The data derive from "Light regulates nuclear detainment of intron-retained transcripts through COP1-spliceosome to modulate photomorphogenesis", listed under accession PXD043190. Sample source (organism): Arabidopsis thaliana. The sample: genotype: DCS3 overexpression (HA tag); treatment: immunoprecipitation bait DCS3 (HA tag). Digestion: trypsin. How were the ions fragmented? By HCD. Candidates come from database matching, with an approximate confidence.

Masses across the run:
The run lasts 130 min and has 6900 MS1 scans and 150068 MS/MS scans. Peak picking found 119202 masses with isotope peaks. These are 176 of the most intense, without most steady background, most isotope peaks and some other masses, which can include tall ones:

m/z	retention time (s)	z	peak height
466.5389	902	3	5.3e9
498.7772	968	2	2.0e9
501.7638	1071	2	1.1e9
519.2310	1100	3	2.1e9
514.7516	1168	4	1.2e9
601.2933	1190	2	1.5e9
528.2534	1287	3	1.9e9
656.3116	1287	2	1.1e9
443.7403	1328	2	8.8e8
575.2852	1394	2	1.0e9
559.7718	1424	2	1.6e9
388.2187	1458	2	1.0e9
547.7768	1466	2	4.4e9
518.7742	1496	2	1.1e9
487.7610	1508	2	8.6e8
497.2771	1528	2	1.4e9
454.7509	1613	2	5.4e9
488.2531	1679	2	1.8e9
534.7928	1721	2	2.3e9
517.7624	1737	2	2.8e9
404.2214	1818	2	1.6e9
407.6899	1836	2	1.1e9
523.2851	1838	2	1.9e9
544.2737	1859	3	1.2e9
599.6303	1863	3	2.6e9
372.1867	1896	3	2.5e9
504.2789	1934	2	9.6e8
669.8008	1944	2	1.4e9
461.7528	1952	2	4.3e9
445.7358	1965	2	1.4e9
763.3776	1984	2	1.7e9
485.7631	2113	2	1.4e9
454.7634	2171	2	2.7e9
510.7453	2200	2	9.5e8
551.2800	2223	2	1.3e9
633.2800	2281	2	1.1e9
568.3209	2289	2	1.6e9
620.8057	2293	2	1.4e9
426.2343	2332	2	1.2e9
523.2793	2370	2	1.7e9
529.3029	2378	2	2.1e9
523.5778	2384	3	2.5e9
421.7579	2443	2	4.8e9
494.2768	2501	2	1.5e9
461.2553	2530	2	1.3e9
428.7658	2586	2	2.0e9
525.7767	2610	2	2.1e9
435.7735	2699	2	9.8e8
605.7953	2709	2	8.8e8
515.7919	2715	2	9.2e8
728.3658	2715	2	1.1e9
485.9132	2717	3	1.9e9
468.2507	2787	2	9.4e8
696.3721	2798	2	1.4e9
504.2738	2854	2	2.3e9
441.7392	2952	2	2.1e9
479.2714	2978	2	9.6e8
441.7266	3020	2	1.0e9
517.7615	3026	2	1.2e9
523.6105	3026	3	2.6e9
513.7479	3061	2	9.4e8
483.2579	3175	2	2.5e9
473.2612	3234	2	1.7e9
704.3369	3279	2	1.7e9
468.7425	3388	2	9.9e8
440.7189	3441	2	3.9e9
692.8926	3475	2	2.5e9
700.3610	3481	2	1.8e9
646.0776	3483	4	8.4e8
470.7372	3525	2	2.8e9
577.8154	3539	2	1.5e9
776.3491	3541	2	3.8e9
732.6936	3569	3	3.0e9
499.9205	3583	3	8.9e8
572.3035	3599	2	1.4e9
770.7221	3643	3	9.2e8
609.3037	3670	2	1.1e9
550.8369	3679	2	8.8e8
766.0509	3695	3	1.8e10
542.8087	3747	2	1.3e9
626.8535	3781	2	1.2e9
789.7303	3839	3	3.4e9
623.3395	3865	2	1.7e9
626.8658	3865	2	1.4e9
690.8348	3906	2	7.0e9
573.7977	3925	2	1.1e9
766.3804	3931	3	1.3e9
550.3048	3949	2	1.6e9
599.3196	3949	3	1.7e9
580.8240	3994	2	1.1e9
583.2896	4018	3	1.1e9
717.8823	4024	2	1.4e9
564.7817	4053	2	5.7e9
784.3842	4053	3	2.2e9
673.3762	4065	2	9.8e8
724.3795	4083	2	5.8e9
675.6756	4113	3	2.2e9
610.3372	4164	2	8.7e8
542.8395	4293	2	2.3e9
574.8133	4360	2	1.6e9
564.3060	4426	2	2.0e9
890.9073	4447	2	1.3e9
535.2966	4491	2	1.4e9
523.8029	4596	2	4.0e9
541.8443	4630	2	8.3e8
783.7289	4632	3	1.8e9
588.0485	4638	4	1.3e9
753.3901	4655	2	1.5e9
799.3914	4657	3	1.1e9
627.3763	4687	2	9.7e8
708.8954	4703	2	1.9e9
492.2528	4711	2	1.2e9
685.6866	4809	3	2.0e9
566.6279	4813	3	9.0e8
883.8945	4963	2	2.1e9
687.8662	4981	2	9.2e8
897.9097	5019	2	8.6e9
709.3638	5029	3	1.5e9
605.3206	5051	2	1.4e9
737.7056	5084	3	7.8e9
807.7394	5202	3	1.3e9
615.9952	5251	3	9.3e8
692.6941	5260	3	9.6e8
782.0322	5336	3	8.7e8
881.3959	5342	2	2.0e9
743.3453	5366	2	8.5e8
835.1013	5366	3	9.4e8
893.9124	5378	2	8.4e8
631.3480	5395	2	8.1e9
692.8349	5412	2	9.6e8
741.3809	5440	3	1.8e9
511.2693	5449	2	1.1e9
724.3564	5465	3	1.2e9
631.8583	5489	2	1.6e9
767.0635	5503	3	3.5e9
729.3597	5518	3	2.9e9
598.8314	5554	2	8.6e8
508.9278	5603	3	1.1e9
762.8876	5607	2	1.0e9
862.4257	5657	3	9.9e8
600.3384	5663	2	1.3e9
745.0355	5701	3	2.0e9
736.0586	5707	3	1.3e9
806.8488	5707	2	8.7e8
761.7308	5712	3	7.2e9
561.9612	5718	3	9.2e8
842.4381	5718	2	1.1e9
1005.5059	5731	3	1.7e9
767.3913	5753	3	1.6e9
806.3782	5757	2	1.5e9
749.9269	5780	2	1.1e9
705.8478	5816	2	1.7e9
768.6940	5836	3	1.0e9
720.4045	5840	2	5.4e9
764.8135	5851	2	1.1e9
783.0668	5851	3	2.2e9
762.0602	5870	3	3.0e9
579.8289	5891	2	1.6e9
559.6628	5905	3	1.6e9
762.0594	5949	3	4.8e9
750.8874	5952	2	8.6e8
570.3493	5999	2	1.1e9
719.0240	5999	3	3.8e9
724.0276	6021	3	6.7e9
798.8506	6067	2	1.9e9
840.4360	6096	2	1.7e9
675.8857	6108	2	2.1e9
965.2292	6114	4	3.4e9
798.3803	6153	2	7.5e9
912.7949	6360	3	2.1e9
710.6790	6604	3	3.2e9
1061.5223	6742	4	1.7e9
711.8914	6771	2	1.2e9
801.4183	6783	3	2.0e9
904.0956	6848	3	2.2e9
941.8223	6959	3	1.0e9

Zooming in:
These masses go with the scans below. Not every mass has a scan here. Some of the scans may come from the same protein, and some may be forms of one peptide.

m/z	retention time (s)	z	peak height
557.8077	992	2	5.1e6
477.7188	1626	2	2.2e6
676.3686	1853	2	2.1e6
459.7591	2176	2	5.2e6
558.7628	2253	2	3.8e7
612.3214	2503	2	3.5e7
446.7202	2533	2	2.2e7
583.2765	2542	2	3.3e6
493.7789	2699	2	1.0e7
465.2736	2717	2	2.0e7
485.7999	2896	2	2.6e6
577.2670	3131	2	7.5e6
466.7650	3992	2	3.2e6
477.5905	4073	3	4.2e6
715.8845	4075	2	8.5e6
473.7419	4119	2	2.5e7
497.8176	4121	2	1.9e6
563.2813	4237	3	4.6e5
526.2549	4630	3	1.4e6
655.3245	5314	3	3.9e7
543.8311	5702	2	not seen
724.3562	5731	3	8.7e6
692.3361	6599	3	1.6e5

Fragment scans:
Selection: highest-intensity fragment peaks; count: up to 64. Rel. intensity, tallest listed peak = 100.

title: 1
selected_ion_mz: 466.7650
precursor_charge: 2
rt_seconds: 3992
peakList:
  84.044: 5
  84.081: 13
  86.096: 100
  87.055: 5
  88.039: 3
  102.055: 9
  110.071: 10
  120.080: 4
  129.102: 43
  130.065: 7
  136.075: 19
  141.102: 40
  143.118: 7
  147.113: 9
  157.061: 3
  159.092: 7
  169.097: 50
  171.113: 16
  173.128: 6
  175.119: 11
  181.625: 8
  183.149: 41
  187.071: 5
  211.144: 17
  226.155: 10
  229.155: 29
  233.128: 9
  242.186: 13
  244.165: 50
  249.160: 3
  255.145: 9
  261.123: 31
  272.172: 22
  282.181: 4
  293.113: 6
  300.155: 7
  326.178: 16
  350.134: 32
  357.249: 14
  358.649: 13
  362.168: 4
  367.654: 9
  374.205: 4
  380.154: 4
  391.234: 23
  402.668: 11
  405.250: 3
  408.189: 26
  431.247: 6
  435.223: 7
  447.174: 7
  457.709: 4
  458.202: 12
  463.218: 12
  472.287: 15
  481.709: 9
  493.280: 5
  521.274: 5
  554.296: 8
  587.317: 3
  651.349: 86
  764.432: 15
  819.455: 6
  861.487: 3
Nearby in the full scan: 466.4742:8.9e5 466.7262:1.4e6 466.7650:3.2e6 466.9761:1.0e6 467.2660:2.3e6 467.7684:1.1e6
Top candidate: APLPYFPK, 99%
Marked peaks: Imm-K-NH3 = 84.081, Imm-L/I = 86.096, Imm-F = 120.080, y1-H2O = 129.102, Imm-Y = 136.075, a2 = 141.102, y1 = 147.113, b2 = 169.097, internal PL-CO = 183.149, internal PL = 211.144, y2-H2O = 226.155, internal PY-CO = 233.128, y2 = 244.165, internal PY = 261.123, b3 = 282.181, y5++ = 326.178, y3-NH3 = 374.205, y3 = 391.234, internal PYF = 408.189, y7++ = 431.247, internal LPYF = 521.274, y4 = 554.296, y5 = 651.349, y6 = 764.432, y7 = 861.487

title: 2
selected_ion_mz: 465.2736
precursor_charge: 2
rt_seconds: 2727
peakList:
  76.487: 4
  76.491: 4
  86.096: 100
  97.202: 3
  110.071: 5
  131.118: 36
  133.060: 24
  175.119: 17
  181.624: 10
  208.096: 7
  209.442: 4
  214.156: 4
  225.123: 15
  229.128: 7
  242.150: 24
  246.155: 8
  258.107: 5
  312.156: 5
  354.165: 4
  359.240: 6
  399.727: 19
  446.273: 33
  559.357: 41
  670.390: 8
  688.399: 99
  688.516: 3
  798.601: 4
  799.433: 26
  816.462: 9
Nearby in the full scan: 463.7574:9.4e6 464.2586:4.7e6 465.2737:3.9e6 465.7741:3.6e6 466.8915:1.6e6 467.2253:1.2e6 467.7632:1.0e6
Top candidate: LQELSIAR, 99%
Marked peaks: Imm-L/I = 86.096, y1 = 175.119, a2 = 214.156, b2-NH3 = 225.123, y2-NH3 = 229.128, b2 = 242.150, y2 = 246.155, internal QE = 258.107, b3-NH3 = 354.165, y3 = 359.240, y7-H2O++ = 399.727, y4 = 446.273, y5 = 559.357, y6-H2O = 670.390, y6 = 688.399, y7-NH3 = 799.433, y7 = 816.462

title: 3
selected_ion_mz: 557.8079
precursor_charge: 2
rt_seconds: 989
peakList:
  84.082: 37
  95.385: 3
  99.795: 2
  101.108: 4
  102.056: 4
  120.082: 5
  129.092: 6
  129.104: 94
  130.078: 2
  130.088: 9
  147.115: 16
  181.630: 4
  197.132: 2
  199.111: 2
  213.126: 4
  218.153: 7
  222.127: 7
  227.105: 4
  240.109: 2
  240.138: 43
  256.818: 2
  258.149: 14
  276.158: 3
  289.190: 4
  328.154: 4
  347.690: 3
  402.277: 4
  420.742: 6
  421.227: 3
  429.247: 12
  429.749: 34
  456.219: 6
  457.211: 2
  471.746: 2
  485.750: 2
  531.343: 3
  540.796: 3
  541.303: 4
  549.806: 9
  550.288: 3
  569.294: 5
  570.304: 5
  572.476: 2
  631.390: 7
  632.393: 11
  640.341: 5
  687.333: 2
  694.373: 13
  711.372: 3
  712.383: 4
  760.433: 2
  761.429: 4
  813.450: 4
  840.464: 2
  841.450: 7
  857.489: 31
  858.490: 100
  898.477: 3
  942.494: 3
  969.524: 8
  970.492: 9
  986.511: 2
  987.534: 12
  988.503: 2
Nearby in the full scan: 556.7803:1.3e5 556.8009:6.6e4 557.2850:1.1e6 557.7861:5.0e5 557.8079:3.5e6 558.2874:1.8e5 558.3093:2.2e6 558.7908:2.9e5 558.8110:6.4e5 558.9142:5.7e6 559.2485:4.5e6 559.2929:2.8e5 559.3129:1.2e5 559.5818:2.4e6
Top candidate: KEPETQLAAK, 99%
Marked peaks: Imm-K-NH3 = 84.082, a1 = 101.108, Imm-E = 102.056, y1-H2O = 129.104, y1-NH3 = 130.088, y1 = 147.115, y2 = 218.153, b2-H2O = 240.138, b2 = 258.149, y3 = 289.190, internal PET = 328.154, y4 = 402.277, y8++ = 429.247, internal PETQ = 456.219, y6 = 631.390, internal PETQLA = 640.341, y7 = 760.433, y8-NH3 = 840.464, y8 = 857.489

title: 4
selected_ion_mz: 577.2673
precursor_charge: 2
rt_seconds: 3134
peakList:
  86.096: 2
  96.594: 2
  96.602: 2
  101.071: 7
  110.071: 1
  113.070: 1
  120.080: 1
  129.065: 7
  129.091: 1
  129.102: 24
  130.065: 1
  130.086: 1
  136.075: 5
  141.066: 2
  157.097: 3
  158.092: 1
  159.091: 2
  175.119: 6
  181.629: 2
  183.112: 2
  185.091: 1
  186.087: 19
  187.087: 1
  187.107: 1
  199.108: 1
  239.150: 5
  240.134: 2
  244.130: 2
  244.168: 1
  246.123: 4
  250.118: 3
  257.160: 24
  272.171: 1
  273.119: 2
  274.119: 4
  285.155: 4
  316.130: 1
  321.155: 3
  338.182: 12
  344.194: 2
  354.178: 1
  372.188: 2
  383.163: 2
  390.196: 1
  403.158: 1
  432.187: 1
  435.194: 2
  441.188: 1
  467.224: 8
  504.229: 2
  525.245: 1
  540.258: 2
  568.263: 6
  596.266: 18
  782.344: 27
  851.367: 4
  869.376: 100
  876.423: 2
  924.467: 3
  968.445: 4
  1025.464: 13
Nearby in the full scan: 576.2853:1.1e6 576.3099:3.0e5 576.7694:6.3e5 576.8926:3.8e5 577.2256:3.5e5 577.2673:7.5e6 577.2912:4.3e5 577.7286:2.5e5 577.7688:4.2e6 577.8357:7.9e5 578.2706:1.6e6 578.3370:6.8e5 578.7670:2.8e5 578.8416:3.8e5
Top candidate: GAGVSWEEYR, 99%
Marked peaks: a2 = 101.071, b2 = 129.065, internal GV-CO = 129.102, Imm-Y = 136.075, internal GV = 157.097, a3 = 158.092, Imm-W = 159.091, y1 = 175.119, b3 = 186.087, internal VS = 187.107, internal GVS = 244.130, internal SW-CO = 246.123, a4 = 257.160, internal SW = 274.119, b4 = 285.155, internal WE = 316.130, y2-NH3 = 321.155, y2 = 338.182, a5 = 344.194, b5-H2O = 354.178, b5 = 372.188, y5-NH3++ = 383.163, internal SWE = 403.158, y6++ = 435.194, y3 = 467.224, y8-H2O++ = 504.229, b6-H2O = 540.258, precursor-H2O++ = 568.263, y4 = 596.266, y5 = 782.344, y6-H2O = 851.367, y6 = 869.376, y7 = 968.445, y8 = 1025.464

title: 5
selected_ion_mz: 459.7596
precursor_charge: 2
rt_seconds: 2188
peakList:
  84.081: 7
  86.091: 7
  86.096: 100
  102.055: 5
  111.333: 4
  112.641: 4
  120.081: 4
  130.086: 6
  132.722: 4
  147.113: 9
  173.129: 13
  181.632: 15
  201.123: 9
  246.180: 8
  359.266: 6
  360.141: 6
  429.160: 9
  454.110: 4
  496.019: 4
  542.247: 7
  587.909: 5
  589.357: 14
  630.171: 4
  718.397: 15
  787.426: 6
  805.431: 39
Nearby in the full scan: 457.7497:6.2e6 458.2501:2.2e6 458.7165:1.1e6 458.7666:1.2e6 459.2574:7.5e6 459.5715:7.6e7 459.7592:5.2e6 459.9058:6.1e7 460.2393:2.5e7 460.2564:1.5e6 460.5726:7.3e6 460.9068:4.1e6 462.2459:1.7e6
Top candidate: LSEETLVK, 99%
Marked peaks: Imm-K-NH3 = 84.081, Imm-L/I = 86.096, Imm-E = 102.055, y1-NH3 = 130.086, y1 = 147.113, a2 = 173.129, b2 = 201.123, y2 = 246.180, y3 = 359.266, internal EET = 360.141, b5-H2O = 542.247, y5 = 589.357, y6 = 718.397, y7-H2O = 787.426, y7 = 805.431

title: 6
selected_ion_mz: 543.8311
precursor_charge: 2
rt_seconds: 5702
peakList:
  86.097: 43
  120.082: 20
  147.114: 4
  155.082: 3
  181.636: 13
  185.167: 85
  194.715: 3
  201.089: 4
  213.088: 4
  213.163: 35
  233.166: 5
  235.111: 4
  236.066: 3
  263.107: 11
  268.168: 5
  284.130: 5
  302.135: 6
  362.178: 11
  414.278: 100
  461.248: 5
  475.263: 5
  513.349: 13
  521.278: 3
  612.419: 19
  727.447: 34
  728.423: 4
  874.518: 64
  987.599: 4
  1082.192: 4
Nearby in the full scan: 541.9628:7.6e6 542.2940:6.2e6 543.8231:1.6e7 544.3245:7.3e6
Top candidate: VLFDVVPGIK, 99%
Marked peaks: Imm-L/I = 86.097, Imm-F = 120.082, y1 = 147.114, a2 = 185.167, b2 = 213.163, internal FD-CO = 235.111, internal FD = 263.107, internal PGI = 268.168, internal FDV = 362.178, y4 = 414.278, internal FDVV = 461.248, b4 = 475.263, y5 = 513.349, y6 = 612.419, y7 = 727.447, y8 = 874.518, y9 = 987.599

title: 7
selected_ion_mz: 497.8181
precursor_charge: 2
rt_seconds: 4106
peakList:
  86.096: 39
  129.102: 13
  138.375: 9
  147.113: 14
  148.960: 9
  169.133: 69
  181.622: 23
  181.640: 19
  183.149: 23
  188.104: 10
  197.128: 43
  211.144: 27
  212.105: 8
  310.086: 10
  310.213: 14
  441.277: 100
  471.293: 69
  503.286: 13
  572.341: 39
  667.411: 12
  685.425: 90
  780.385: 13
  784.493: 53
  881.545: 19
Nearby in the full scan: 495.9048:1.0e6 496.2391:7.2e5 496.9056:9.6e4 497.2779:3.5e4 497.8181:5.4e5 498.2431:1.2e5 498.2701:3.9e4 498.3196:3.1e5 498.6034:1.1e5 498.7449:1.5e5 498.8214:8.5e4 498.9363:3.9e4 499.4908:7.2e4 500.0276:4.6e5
Top candidate: LPVLTPNLK, 99%
Marked peaks: Imm-L/I = 86.096, y1-H2O = 129.102, y1 = 147.113, internal PV-CO = 169.133, a2 = 183.149, internal PV = 197.128, b2 = 211.144, internal PN = 212.105, b3 = 310.213, y8++ = 441.277, y4 = 471.293, y5 = 572.341, y6-H2O = 667.411, y6 = 685.425, y7 = 784.493, y8 = 881.545

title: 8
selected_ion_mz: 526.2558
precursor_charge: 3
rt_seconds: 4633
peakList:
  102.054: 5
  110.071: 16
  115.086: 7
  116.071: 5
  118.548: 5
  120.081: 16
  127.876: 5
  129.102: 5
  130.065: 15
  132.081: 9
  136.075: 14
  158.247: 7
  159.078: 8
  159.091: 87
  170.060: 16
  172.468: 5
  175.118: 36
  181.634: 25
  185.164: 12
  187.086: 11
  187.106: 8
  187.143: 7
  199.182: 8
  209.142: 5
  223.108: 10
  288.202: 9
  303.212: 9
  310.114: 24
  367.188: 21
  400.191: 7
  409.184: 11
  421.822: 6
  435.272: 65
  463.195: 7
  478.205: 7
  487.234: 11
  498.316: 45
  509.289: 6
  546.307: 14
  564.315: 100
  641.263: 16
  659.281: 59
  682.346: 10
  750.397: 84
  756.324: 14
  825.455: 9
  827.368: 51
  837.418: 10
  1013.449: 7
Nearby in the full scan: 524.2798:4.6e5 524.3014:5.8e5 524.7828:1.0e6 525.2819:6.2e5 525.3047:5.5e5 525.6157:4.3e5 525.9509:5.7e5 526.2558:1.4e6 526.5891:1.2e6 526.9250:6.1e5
Top candidate: SYVHGDPAWEFIR, 99%
Marked peaks: Imm-E = 102.054, Imm-H = 110.071, Imm-F = 120.081, Imm-Y = 136.075, Imm-W = 159.091, y1 = 175.118, a2 = 223.108, y2 = 288.202, internal HGD = 310.114, y5-NH3++ = 367.188, internal VHGD = 409.184, y3 = 435.272, internal WEF = 463.195, b4 = 487.234, y4-H2O = 546.307, y4 = 564.315, b6-H2O = 641.263, b6 = 659.281, y5 = 750.397, b7 = 756.324, b8 = 827.368, b9 = 1013.449

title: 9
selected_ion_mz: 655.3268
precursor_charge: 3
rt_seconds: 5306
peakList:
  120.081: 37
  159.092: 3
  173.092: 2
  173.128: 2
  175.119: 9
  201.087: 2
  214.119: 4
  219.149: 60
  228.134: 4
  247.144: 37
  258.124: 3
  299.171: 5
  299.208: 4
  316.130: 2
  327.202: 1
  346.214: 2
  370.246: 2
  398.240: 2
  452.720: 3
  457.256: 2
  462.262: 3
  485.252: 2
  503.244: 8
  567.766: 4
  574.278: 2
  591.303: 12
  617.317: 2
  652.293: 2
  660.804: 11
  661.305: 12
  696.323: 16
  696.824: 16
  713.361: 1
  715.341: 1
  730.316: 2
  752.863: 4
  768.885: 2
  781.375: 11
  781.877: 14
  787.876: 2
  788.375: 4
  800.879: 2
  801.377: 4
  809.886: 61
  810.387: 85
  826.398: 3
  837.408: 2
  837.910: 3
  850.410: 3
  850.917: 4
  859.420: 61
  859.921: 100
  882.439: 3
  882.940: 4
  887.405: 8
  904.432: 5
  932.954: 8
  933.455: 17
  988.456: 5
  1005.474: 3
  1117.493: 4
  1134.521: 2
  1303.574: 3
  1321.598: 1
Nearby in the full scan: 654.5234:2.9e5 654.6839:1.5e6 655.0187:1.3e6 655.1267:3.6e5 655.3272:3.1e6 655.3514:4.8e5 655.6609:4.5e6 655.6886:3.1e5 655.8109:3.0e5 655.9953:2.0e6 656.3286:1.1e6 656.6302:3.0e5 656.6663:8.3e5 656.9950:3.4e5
Top candidate: VFVGGLAWETPTDEMRR, 99%
Marked peaks: Imm-F = 120.081, Imm-W = 159.092, y1 = 175.119, internal VGG = 214.119, a2 = 219.149, internal GGL = 228.134, b2 = 247.144, internal AW = 258.124, internal GGLA = 299.171, internal WE = 316.130, internal VGGL = 327.202, b3 = 346.214, y7++ = 452.720, y3 = 462.262, y8++ = 503.244, y9++ = 567.766, y4-NH3 = 574.278, y4 = 591.303, y10-NH3++ = 652.293, y10++ = 660.804, y10++ M+1 = 661.305, y11++ = 696.323, y11++ M+1 = 696.824, internal PTDEMR = 730.316, y12++ = 752.863, y13++ = 781.375, y13++ M+1 = 781.877, y14-H2O++ = 800.879, y14-NH3++ = 801.377, y14++ = 809.886, y14++ M+1 = 810.387, y15-H2O++ = 850.410, y15-H2O++ M+1 = 850.917, y15++ = 859.420, y15++ M+1 = 859.921, y7-NH3 = 887.405, y7 = 904.432, y16++ = 932.954, y16++ M+1 = 933.455, y8-NH3 = 988.456, y8 = 1005.474, y9-NH3 = 1117.493, y9 = 1134.521, y10-NH3 = 1303.574

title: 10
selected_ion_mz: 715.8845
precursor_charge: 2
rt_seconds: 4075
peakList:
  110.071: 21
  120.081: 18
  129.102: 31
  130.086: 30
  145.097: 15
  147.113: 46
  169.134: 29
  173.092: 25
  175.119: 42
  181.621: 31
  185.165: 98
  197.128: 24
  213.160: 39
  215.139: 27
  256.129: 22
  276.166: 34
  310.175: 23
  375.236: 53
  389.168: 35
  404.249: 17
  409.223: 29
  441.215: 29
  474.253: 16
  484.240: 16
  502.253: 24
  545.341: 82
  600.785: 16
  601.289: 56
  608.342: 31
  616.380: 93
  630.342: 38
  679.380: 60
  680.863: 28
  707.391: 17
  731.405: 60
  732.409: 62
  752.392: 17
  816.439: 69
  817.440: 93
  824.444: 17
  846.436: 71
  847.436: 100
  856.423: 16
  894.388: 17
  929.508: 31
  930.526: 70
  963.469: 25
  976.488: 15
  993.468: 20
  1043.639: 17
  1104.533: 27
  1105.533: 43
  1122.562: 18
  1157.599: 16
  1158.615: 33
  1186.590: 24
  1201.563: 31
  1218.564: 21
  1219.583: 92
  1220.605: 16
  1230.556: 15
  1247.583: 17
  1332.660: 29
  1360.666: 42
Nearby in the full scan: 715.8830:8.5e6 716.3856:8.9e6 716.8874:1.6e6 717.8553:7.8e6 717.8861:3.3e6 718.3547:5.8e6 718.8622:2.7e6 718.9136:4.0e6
Top candidate: ATTDLLHAGFTGVK, 99%
Marked peaks: Imm-H = 110.071, Imm-F = 120.081, y1-H2O = 129.102, y1-NH3 = 130.086, a2 = 145.097, y1 = 147.113, b2 = 173.092, b3-H2O = 256.129, b4 = 389.168, y4 = 404.249, a5 = 474.253, b5-H2O = 484.240, b5 = 502.253, y6 = 608.342, y7 = 679.380, b7 = 752.392, y8 = 816.439, y9 = 929.508

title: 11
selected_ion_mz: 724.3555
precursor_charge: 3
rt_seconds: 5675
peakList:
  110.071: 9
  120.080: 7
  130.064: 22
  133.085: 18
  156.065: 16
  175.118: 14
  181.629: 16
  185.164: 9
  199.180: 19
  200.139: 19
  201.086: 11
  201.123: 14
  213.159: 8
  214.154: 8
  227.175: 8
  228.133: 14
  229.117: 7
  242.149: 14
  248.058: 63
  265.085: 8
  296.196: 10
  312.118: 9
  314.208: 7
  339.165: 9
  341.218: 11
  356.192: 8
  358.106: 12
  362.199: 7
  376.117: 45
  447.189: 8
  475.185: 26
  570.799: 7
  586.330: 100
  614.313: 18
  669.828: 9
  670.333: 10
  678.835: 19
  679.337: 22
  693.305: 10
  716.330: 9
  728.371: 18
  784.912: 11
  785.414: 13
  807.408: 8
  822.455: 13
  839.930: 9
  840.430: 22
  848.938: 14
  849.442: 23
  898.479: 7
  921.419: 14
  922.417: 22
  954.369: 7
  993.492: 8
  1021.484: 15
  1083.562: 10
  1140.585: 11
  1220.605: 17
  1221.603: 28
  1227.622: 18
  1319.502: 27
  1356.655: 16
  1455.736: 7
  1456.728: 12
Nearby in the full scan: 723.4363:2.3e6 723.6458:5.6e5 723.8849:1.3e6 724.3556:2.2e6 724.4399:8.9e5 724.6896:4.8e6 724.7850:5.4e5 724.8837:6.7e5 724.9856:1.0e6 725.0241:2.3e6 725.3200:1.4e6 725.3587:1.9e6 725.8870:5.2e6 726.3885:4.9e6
Top candidate: unassigned

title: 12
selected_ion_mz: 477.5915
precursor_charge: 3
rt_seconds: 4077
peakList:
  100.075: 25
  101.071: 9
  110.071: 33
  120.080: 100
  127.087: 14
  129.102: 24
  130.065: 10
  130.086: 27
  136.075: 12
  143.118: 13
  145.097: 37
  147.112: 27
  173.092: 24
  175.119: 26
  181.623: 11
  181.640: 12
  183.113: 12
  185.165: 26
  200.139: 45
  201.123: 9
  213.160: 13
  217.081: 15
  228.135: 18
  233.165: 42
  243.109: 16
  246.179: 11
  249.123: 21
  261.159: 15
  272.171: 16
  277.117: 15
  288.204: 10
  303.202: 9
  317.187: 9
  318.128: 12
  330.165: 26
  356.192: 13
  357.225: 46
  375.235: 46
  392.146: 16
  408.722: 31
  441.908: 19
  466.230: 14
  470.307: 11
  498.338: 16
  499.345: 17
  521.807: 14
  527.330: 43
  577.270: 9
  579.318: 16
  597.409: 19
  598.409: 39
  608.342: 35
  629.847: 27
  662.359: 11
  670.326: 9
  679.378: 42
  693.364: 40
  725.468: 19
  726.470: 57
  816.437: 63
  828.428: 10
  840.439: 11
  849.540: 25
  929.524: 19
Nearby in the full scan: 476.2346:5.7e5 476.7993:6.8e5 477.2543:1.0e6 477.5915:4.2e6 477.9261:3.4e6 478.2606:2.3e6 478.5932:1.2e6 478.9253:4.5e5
The same neutral mass as scan 10, at another charge and at about the same time. Shared peaks include scan 10's b2, y1, y6, y7, y8 and y9.
Top candidate: ATTDLLHAGFTGVK, 99%
Marked peaks: Imm-H = 110.071, Imm-F = 120.080, y1-H2O = 129.102, y1-NH3 = 130.086, a2 = 145.097, y1 = 147.112, b2 = 173.092, y2 = 246.179, y3 = 303.202, internal TTD = 318.128, internal TDL = 330.165, y8++ = 408.722, y10++ = 521.807, y11++ = 579.318, y6 = 608.342, y12++ = 629.847, y7-NH3 = 662.359, y7 = 679.378, y8 = 816.437, y9 = 929.524
Looks chimeric with: NLQVLLPR, 2+, precursor 476.80. Ions: y1 = 175.119, b2 = 228.135, y2 = 272.171, b3 = 356.192, y4 = 498.338, y5 = 597.409, y6 = 725.468

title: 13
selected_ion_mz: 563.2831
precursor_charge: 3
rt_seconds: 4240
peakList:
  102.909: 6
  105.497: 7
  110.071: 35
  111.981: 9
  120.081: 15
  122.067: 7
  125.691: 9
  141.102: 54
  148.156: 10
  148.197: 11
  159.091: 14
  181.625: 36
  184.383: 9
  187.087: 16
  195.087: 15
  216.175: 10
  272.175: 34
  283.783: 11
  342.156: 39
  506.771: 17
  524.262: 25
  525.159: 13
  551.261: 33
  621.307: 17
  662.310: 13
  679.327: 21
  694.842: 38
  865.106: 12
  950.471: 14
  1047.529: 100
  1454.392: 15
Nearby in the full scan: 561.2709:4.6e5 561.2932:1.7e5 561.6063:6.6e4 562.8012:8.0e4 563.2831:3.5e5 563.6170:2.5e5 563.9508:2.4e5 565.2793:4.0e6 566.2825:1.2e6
Top candidate: LWFGHPGTLQGSMTR, 90%
Marked peaks: Imm-H = 110.071, Imm-F = 120.081, Imm-W = 159.091, internal GH = 195.087, a2 = 272.175, internal FGH = 342.156, y10++ = 524.262, y5 = 551.261, y12++ = 621.307, y6 = 679.327, y13++ = 694.842, y9 = 950.471, y10 = 1047.529

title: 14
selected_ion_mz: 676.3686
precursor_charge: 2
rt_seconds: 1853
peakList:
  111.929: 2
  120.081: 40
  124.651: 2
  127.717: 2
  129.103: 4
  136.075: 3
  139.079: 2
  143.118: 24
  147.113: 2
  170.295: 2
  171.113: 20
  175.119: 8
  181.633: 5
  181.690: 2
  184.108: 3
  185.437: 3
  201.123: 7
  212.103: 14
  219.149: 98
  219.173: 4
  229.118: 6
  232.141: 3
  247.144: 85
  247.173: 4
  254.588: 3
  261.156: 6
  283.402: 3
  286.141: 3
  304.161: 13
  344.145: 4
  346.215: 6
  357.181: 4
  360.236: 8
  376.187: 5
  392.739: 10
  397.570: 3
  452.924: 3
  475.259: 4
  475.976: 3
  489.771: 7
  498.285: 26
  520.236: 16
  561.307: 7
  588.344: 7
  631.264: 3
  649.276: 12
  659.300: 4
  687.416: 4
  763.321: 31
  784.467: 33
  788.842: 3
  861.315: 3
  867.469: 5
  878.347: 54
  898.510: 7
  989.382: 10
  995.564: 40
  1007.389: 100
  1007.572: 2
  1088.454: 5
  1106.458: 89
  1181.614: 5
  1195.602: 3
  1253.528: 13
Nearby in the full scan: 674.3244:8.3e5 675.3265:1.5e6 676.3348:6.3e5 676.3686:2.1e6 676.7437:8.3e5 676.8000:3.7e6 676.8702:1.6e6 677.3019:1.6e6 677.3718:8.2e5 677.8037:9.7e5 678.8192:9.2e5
Top candidate: AVADPNPVIDGRK, 99%
Marked peaks: y1-H2O = 129.103, a2 = 143.118, y1 = 147.113, b2 = 171.113, internal VAD = 286.141, b4 = 357.181, y3 = 360.236, y7++ = 392.739, y4 = 475.259, y9-NH3++ = 489.771, y9++ = 498.285, y5 = 588.344, y6 = 687.416, y7 = 784.467, y8 = 898.510, y9 = 995.564, y11 = 1181.614

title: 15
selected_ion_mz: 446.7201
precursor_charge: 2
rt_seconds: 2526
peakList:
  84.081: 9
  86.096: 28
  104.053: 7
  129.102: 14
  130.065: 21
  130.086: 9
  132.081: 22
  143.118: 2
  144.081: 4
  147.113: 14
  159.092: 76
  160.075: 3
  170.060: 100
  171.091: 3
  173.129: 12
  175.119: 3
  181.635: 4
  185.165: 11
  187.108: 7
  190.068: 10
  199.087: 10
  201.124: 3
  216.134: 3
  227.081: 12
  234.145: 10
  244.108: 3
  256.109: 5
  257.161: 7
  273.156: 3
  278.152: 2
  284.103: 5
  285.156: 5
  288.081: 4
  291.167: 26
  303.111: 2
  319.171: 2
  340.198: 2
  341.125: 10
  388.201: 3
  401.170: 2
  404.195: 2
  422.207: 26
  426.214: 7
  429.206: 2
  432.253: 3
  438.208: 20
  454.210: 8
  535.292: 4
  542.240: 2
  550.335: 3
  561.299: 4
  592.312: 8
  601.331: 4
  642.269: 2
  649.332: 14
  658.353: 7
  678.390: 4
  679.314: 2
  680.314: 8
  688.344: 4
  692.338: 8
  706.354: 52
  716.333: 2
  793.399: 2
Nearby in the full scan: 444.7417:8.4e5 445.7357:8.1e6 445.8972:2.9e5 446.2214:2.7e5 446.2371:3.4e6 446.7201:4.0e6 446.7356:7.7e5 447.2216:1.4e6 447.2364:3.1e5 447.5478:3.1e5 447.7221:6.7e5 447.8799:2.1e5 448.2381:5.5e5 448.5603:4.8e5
Top candidate: WGGGIMGSK, 99%
Marked peaks: Imm-K-NH3 = 84.081, Imm-L/I = 86.096, Imm-M = 104.053, y1-H2O = 129.102, y1-NH3 = 130.086, y1 = 147.113, Imm-W = 159.092, y2-H2O = 216.134, y2 = 234.145, b2 = 244.108, y3-H2O = 273.156, internal GGGI = 285.156, y3 = 291.167, y4-H2O = 404.195, y4 = 422.207, precursor-NH3++ = 438.208, y5 = 535.292, y6 = 592.312, y7 = 649.332, y8-H2O = 688.344, y8 = 706.354

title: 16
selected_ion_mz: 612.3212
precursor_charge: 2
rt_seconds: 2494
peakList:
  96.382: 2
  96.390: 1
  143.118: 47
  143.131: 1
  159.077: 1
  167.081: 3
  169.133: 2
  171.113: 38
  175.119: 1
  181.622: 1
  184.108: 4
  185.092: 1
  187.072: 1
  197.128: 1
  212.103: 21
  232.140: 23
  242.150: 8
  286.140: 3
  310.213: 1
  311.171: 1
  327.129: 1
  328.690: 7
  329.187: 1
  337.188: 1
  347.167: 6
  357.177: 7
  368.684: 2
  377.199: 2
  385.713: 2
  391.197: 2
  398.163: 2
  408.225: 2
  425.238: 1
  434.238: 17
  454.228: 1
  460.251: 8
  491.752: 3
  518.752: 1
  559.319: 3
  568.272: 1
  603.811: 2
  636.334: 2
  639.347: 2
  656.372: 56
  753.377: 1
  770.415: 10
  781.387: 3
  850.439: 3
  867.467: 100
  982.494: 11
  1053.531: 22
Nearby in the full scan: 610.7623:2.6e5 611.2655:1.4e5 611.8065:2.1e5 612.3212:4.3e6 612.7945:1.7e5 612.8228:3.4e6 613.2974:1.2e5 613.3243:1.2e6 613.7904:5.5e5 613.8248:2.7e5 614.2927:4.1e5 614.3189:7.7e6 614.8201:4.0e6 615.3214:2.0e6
Relative to scan 14, the neutral mass is about 128.09 Da lighter. The peaks in common include scan 14's b2 and b4. Shifted by that mass: that scan's y3 to 232.140 (y2 here), y4 to 347.167 (y3 here), y5 to 460.251 (y4 here), y6 to 559.319 (y5 here), y7 to 656.372 (y6 here).
Top candidate: AVADPNPVIDGR, 99%
Marked peaks: a2 = 143.118, internal AD-CO = 159.077, internal PV-CO = 169.133, b2 = 171.113, y1 = 175.119, internal PN-CO = 184.108, internal AD = 187.072, internal PV = 197.128, internal PN = 212.103, y2 = 232.140, b3 = 242.150, internal VAD = 286.140, internal PVI = 310.213, internal NPV = 311.171, internal DPN = 327.129, y6++ = 328.690, y3 = 347.167, b4 = 357.177, y7-NH3++ = 377.199, y7++ = 385.713, internal PNPV = 408.225, internal PVID = 425.238, y8++ = 434.238, b5 = 454.228, y4 = 460.251, y9++ = 491.752, y10-NH3++ = 518.752, y5 = 559.319, b6 = 568.272, precursor-NH3++ = 603.811, internal PNPVID = 636.334, y6-NH3 = 639.347, y6 = 656.372, y7 = 770.415, y8-NH3 = 850.439, y8 = 867.467, y9 = 982.494, y10 = 1053.531

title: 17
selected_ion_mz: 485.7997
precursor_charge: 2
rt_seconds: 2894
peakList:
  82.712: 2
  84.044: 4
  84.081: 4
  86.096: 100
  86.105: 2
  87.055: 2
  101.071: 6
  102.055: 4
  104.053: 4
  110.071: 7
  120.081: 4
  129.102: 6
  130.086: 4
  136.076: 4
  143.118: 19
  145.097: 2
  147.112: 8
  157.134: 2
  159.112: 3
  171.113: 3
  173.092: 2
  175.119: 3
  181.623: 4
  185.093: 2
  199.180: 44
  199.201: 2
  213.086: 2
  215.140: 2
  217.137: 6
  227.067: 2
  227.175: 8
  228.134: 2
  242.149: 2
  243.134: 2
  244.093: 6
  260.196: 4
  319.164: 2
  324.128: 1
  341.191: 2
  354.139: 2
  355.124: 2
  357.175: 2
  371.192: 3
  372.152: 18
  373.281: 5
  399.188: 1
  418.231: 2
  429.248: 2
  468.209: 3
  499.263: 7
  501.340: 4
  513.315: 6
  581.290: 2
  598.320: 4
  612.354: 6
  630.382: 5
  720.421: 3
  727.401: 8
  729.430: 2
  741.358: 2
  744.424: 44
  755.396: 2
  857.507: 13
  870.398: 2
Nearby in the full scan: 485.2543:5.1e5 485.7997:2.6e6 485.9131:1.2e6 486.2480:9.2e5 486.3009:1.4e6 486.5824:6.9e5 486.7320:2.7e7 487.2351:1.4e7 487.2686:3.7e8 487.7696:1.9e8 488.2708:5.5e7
Top candidate: IINEQLIK, 98%
Marked peaks: Imm-E-H2O = 84.044, Imm-K-NH3 = 84.081, Imm-L/I = 86.096, Imm-N = 87.055, Imm-Q = 101.071, Imm-E = 102.055, y1-H2O = 129.102, y1-NH3 = 130.086, y1 = 147.112, a2 = 199.180, b2 = 227.175, internal IN = 228.134, internal QL = 242.149, internal NE = 244.093, y2 = 260.196, internal NEQ-H2O = 354.139, internal INE = 357.175, internal EQL = 371.192, internal NEQ = 372.152, y3 = 373.281, y4 = 501.340, b5-NH3 = 581.290, b5 = 598.320, y5 = 630.382, y6-NH3 = 727.401, y6 = 744.424, y7 = 857.507

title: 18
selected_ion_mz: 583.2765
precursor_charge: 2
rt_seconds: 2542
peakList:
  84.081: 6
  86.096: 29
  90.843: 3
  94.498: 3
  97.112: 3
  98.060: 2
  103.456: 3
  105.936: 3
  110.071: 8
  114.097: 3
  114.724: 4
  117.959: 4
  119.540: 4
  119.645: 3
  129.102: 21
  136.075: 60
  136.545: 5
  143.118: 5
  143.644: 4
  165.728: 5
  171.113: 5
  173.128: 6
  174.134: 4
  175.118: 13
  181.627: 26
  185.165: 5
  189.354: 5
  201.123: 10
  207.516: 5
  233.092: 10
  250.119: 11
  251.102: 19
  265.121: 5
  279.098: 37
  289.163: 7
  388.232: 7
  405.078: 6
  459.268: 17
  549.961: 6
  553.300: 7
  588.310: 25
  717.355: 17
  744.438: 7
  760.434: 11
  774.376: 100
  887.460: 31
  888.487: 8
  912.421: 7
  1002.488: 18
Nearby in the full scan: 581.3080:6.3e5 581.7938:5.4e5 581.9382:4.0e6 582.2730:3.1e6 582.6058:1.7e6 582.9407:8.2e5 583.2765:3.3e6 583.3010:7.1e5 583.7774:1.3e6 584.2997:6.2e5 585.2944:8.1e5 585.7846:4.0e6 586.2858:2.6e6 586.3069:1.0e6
Top candidate: YDIGEEAVNR, 99%
Marked peaks: Imm-L/I = 86.096, Imm-Y = 136.075, internal IG-CO = 143.118, internal IG = 171.113, y1 = 175.118, a2 = 251.102, b2 = 279.098, y2 = 289.163, y3 = 388.232, y4 = 459.268, y5 = 588.310, y6 = 717.355, y7 = 774.376, y8 = 887.460, y9 = 1002.488

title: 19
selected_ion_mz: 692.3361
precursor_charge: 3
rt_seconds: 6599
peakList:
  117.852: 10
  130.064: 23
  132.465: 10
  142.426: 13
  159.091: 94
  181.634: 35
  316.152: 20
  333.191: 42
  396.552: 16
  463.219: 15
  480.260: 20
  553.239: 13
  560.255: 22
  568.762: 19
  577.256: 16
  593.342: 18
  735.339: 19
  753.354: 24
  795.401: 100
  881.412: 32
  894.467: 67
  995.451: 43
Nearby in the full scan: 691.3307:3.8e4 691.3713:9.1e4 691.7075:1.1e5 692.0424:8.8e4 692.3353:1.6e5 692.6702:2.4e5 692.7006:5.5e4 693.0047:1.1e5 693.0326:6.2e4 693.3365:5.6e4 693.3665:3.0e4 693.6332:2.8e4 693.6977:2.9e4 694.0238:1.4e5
Top candidate: GTQEHSIQNWVSDLFWK, 99%
Marked peaks: Imm-W = 159.091, internal SDL = 316.152, y2 = 333.191, internal SDLF = 463.219, y3 = 480.260, b5 = 553.239, y4 = 593.342, b7-H2O = 735.339, b7 = 753.354, y6 = 795.401, b8 = 881.412, y7 = 894.467, b9 = 995.451

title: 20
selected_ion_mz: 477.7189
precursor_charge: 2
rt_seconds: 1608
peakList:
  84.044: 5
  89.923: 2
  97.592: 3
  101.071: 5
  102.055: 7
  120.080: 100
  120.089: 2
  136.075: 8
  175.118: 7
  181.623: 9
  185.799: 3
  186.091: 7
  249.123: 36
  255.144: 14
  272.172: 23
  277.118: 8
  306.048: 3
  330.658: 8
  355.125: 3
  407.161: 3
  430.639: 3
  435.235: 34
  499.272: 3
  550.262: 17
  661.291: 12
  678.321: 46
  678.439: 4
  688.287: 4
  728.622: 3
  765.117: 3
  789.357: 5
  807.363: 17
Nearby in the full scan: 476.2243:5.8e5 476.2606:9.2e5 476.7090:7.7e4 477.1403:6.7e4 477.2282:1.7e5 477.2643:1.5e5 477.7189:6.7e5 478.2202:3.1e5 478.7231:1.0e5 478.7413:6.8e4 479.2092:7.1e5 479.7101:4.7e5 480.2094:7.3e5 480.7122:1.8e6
Top candidate: FEQDYPR, 99%
Marked peaks: Imm-E-H2O = 84.044, Imm-Q = 101.071, Imm-E = 102.055, Imm-F = 120.080, Imm-Y = 136.075, y1 = 175.118, a2 = 249.123, y2-NH3 = 255.144, y2 = 272.172, b2 = 277.118, y5-H2O++ = 330.658, y3 = 435.235, y4 = 550.262, y5-NH3 = 661.291, y5 = 678.321, y6-H2O = 789.357, y6 = 807.363

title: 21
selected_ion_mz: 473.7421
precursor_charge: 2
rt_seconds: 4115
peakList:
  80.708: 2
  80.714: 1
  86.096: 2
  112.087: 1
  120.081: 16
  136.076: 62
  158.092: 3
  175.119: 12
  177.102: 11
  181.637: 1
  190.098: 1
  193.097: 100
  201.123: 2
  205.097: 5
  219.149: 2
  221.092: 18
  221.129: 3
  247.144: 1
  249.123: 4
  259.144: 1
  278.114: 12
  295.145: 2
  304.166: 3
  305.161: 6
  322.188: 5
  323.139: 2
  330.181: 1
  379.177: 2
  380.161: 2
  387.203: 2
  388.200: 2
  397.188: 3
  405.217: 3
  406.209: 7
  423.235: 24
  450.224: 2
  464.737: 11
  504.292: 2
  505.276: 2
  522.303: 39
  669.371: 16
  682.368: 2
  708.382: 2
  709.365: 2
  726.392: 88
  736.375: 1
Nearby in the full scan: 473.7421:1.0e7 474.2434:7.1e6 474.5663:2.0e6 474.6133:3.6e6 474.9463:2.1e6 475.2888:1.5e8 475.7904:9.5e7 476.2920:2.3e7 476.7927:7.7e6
Top candidate: GYGFVTFR, 99%
Marked peaks: Imm-R-NH3 = 112.087, Imm-F = 120.081, Imm-Y = 136.076, y1-NH3 = 158.092, y1 = 175.119, internal GF-CO = 177.102, a2 = 193.097, internal VT = 201.123, internal GF = 205.097, internal FV-CO = 219.149, b2 = 221.092, internal TF-CO = 221.129, internal FV = 247.144, internal TF = 249.123, b3 = 278.114, internal GFV = 304.166, y2-NH3 = 305.161, y2 = 322.188, y3-NH3 = 406.209, y3 = 423.235, precursor-H2O++ = 464.737, y4-H2O = 504.292, y4-NH3 = 505.276, y4 = 522.303, y5 = 669.371, y6-H2O = 708.382, y6-NH3 = 709.365, y6 = 726.392

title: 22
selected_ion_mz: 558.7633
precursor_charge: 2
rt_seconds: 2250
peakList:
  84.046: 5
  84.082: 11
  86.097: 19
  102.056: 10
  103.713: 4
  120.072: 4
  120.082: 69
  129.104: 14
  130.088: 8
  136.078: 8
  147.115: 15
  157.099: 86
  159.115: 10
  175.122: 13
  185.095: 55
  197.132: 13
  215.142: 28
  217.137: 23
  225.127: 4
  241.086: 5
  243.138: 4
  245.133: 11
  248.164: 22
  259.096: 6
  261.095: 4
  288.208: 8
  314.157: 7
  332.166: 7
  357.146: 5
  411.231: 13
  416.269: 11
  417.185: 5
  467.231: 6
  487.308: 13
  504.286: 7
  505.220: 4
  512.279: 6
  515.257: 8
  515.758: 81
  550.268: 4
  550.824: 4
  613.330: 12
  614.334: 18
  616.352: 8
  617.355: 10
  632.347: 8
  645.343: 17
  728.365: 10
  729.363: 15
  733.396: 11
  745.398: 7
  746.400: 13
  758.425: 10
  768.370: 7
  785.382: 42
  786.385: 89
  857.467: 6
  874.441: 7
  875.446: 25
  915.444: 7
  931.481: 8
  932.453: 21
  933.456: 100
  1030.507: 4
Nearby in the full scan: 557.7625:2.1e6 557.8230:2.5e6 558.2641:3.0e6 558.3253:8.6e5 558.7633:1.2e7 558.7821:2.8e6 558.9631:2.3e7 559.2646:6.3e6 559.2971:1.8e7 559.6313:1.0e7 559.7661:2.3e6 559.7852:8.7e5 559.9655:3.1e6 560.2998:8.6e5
Top candidate: SPFGDTTYTK, 99%
Marked peaks: Imm-K-NH3 = 84.082, Imm-F = 120.082, y1-H2O = 129.104, y1-NH3 = 130.088, Imm-Y = 136.078, y1 = 147.115, a2 = 157.099, b2 = 185.095, y2 = 248.164, b3-H2O = 314.157, b3 = 332.166, y3 = 411.231, internal PFGD = 417.185, y4 = 512.279, y9++ = 515.257, y5 = 613.330, y6 = 728.365, y7 = 785.382, y8 = 932.453
Looks chimeric with: EIEEEAGALR, 2+, precursor 558.78. Ions: y1 = 175.122, b2 = 243.138, y2 = 288.208, y4 = 416.269, y5 = 487.308, y6 = 616.352, y7 = 745.398, y8 = 874.441

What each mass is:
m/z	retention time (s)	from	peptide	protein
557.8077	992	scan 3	KEPETQLAAK	RPL17A (or a close relative)
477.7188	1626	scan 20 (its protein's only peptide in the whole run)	FEQDYPR	J domain-containing protein (A0A384L618) (rests on one peptide)
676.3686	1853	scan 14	AVADPNPVIDGRK	F3F9.20 (Q9M9E6)
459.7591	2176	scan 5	LSEETLVK	ZFYVE26-like TPR repeats domain-containing protein (A0A5S9X165)
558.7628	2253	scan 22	SPFGDTTYTK	F3F9.20 (Q9M9E6)
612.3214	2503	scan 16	AVADPNPVIDGR	F3F9.20 (Q9M9E6)
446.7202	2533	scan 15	WGGGIMGSK	RPL7AB (or a close relative)
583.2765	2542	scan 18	YDIGEEAVNR	ZFYVE26-like TPR repeats domain-containing protein (A0A5S9X165)
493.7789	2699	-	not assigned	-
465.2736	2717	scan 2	LQELSIAR	GATC
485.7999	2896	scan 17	IINEQLIK	MTHFR2
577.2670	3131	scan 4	GAGVSWEEYR	CYP708A2
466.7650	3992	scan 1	APLPYFPK	CYP708A2
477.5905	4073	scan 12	ATTDLLHAGFTGVK	STR16
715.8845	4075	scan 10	ATTDLLHAGFTGVK	STR16
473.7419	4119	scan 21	GYGFVTFR	F3F9.20 (Q9M9E6)
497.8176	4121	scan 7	LPVLTPNLK	HMGCL
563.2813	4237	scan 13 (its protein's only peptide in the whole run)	LWFGHPGTLQGSMTR	XEG113 (rests on one peptide)
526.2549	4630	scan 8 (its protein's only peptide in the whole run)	SYVHGDPAWEFIR	hypothetical protein (A0A7G2E4E8) (rests on one peptide)
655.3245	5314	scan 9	VFVGGLAWETPTDEMRR	F3F9.20 (Q9M9E6)
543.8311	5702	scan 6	VLFDVVPGIK	ZFYVE26-like TPR repeats domain-containing protein (A0A5S9X165)
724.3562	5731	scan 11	not assigned	-
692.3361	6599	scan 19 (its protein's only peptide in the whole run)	GTQEHSIQNWVSDLFWK	Fungal lipase-type domain-containing protein (A0A654G2A5) (rests on one peptide)

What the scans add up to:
- Scans 1 and 4: 2 peptides of Cytochrome P450 708A2 (CYP708A2, Q8L7D5). These scans cover residues 326-335 and 460-467 of its 477 residues.
- Scans 5, 6 and 18: 3 peptides of ZFYVE26-like TPR repeats domain-containing protein (C24_LOCUS8816, A0A5S9X165). These scans cover residues 544-553, 781-790 and 2293-2300 of its 2487 residues.
- Scans 9, 14, 16, 21 and 22: 5 peptides of F3F9.20 (Q9M9E6). These scans cover residues 9-35, 59-66 and 74-86 of its 302 residues.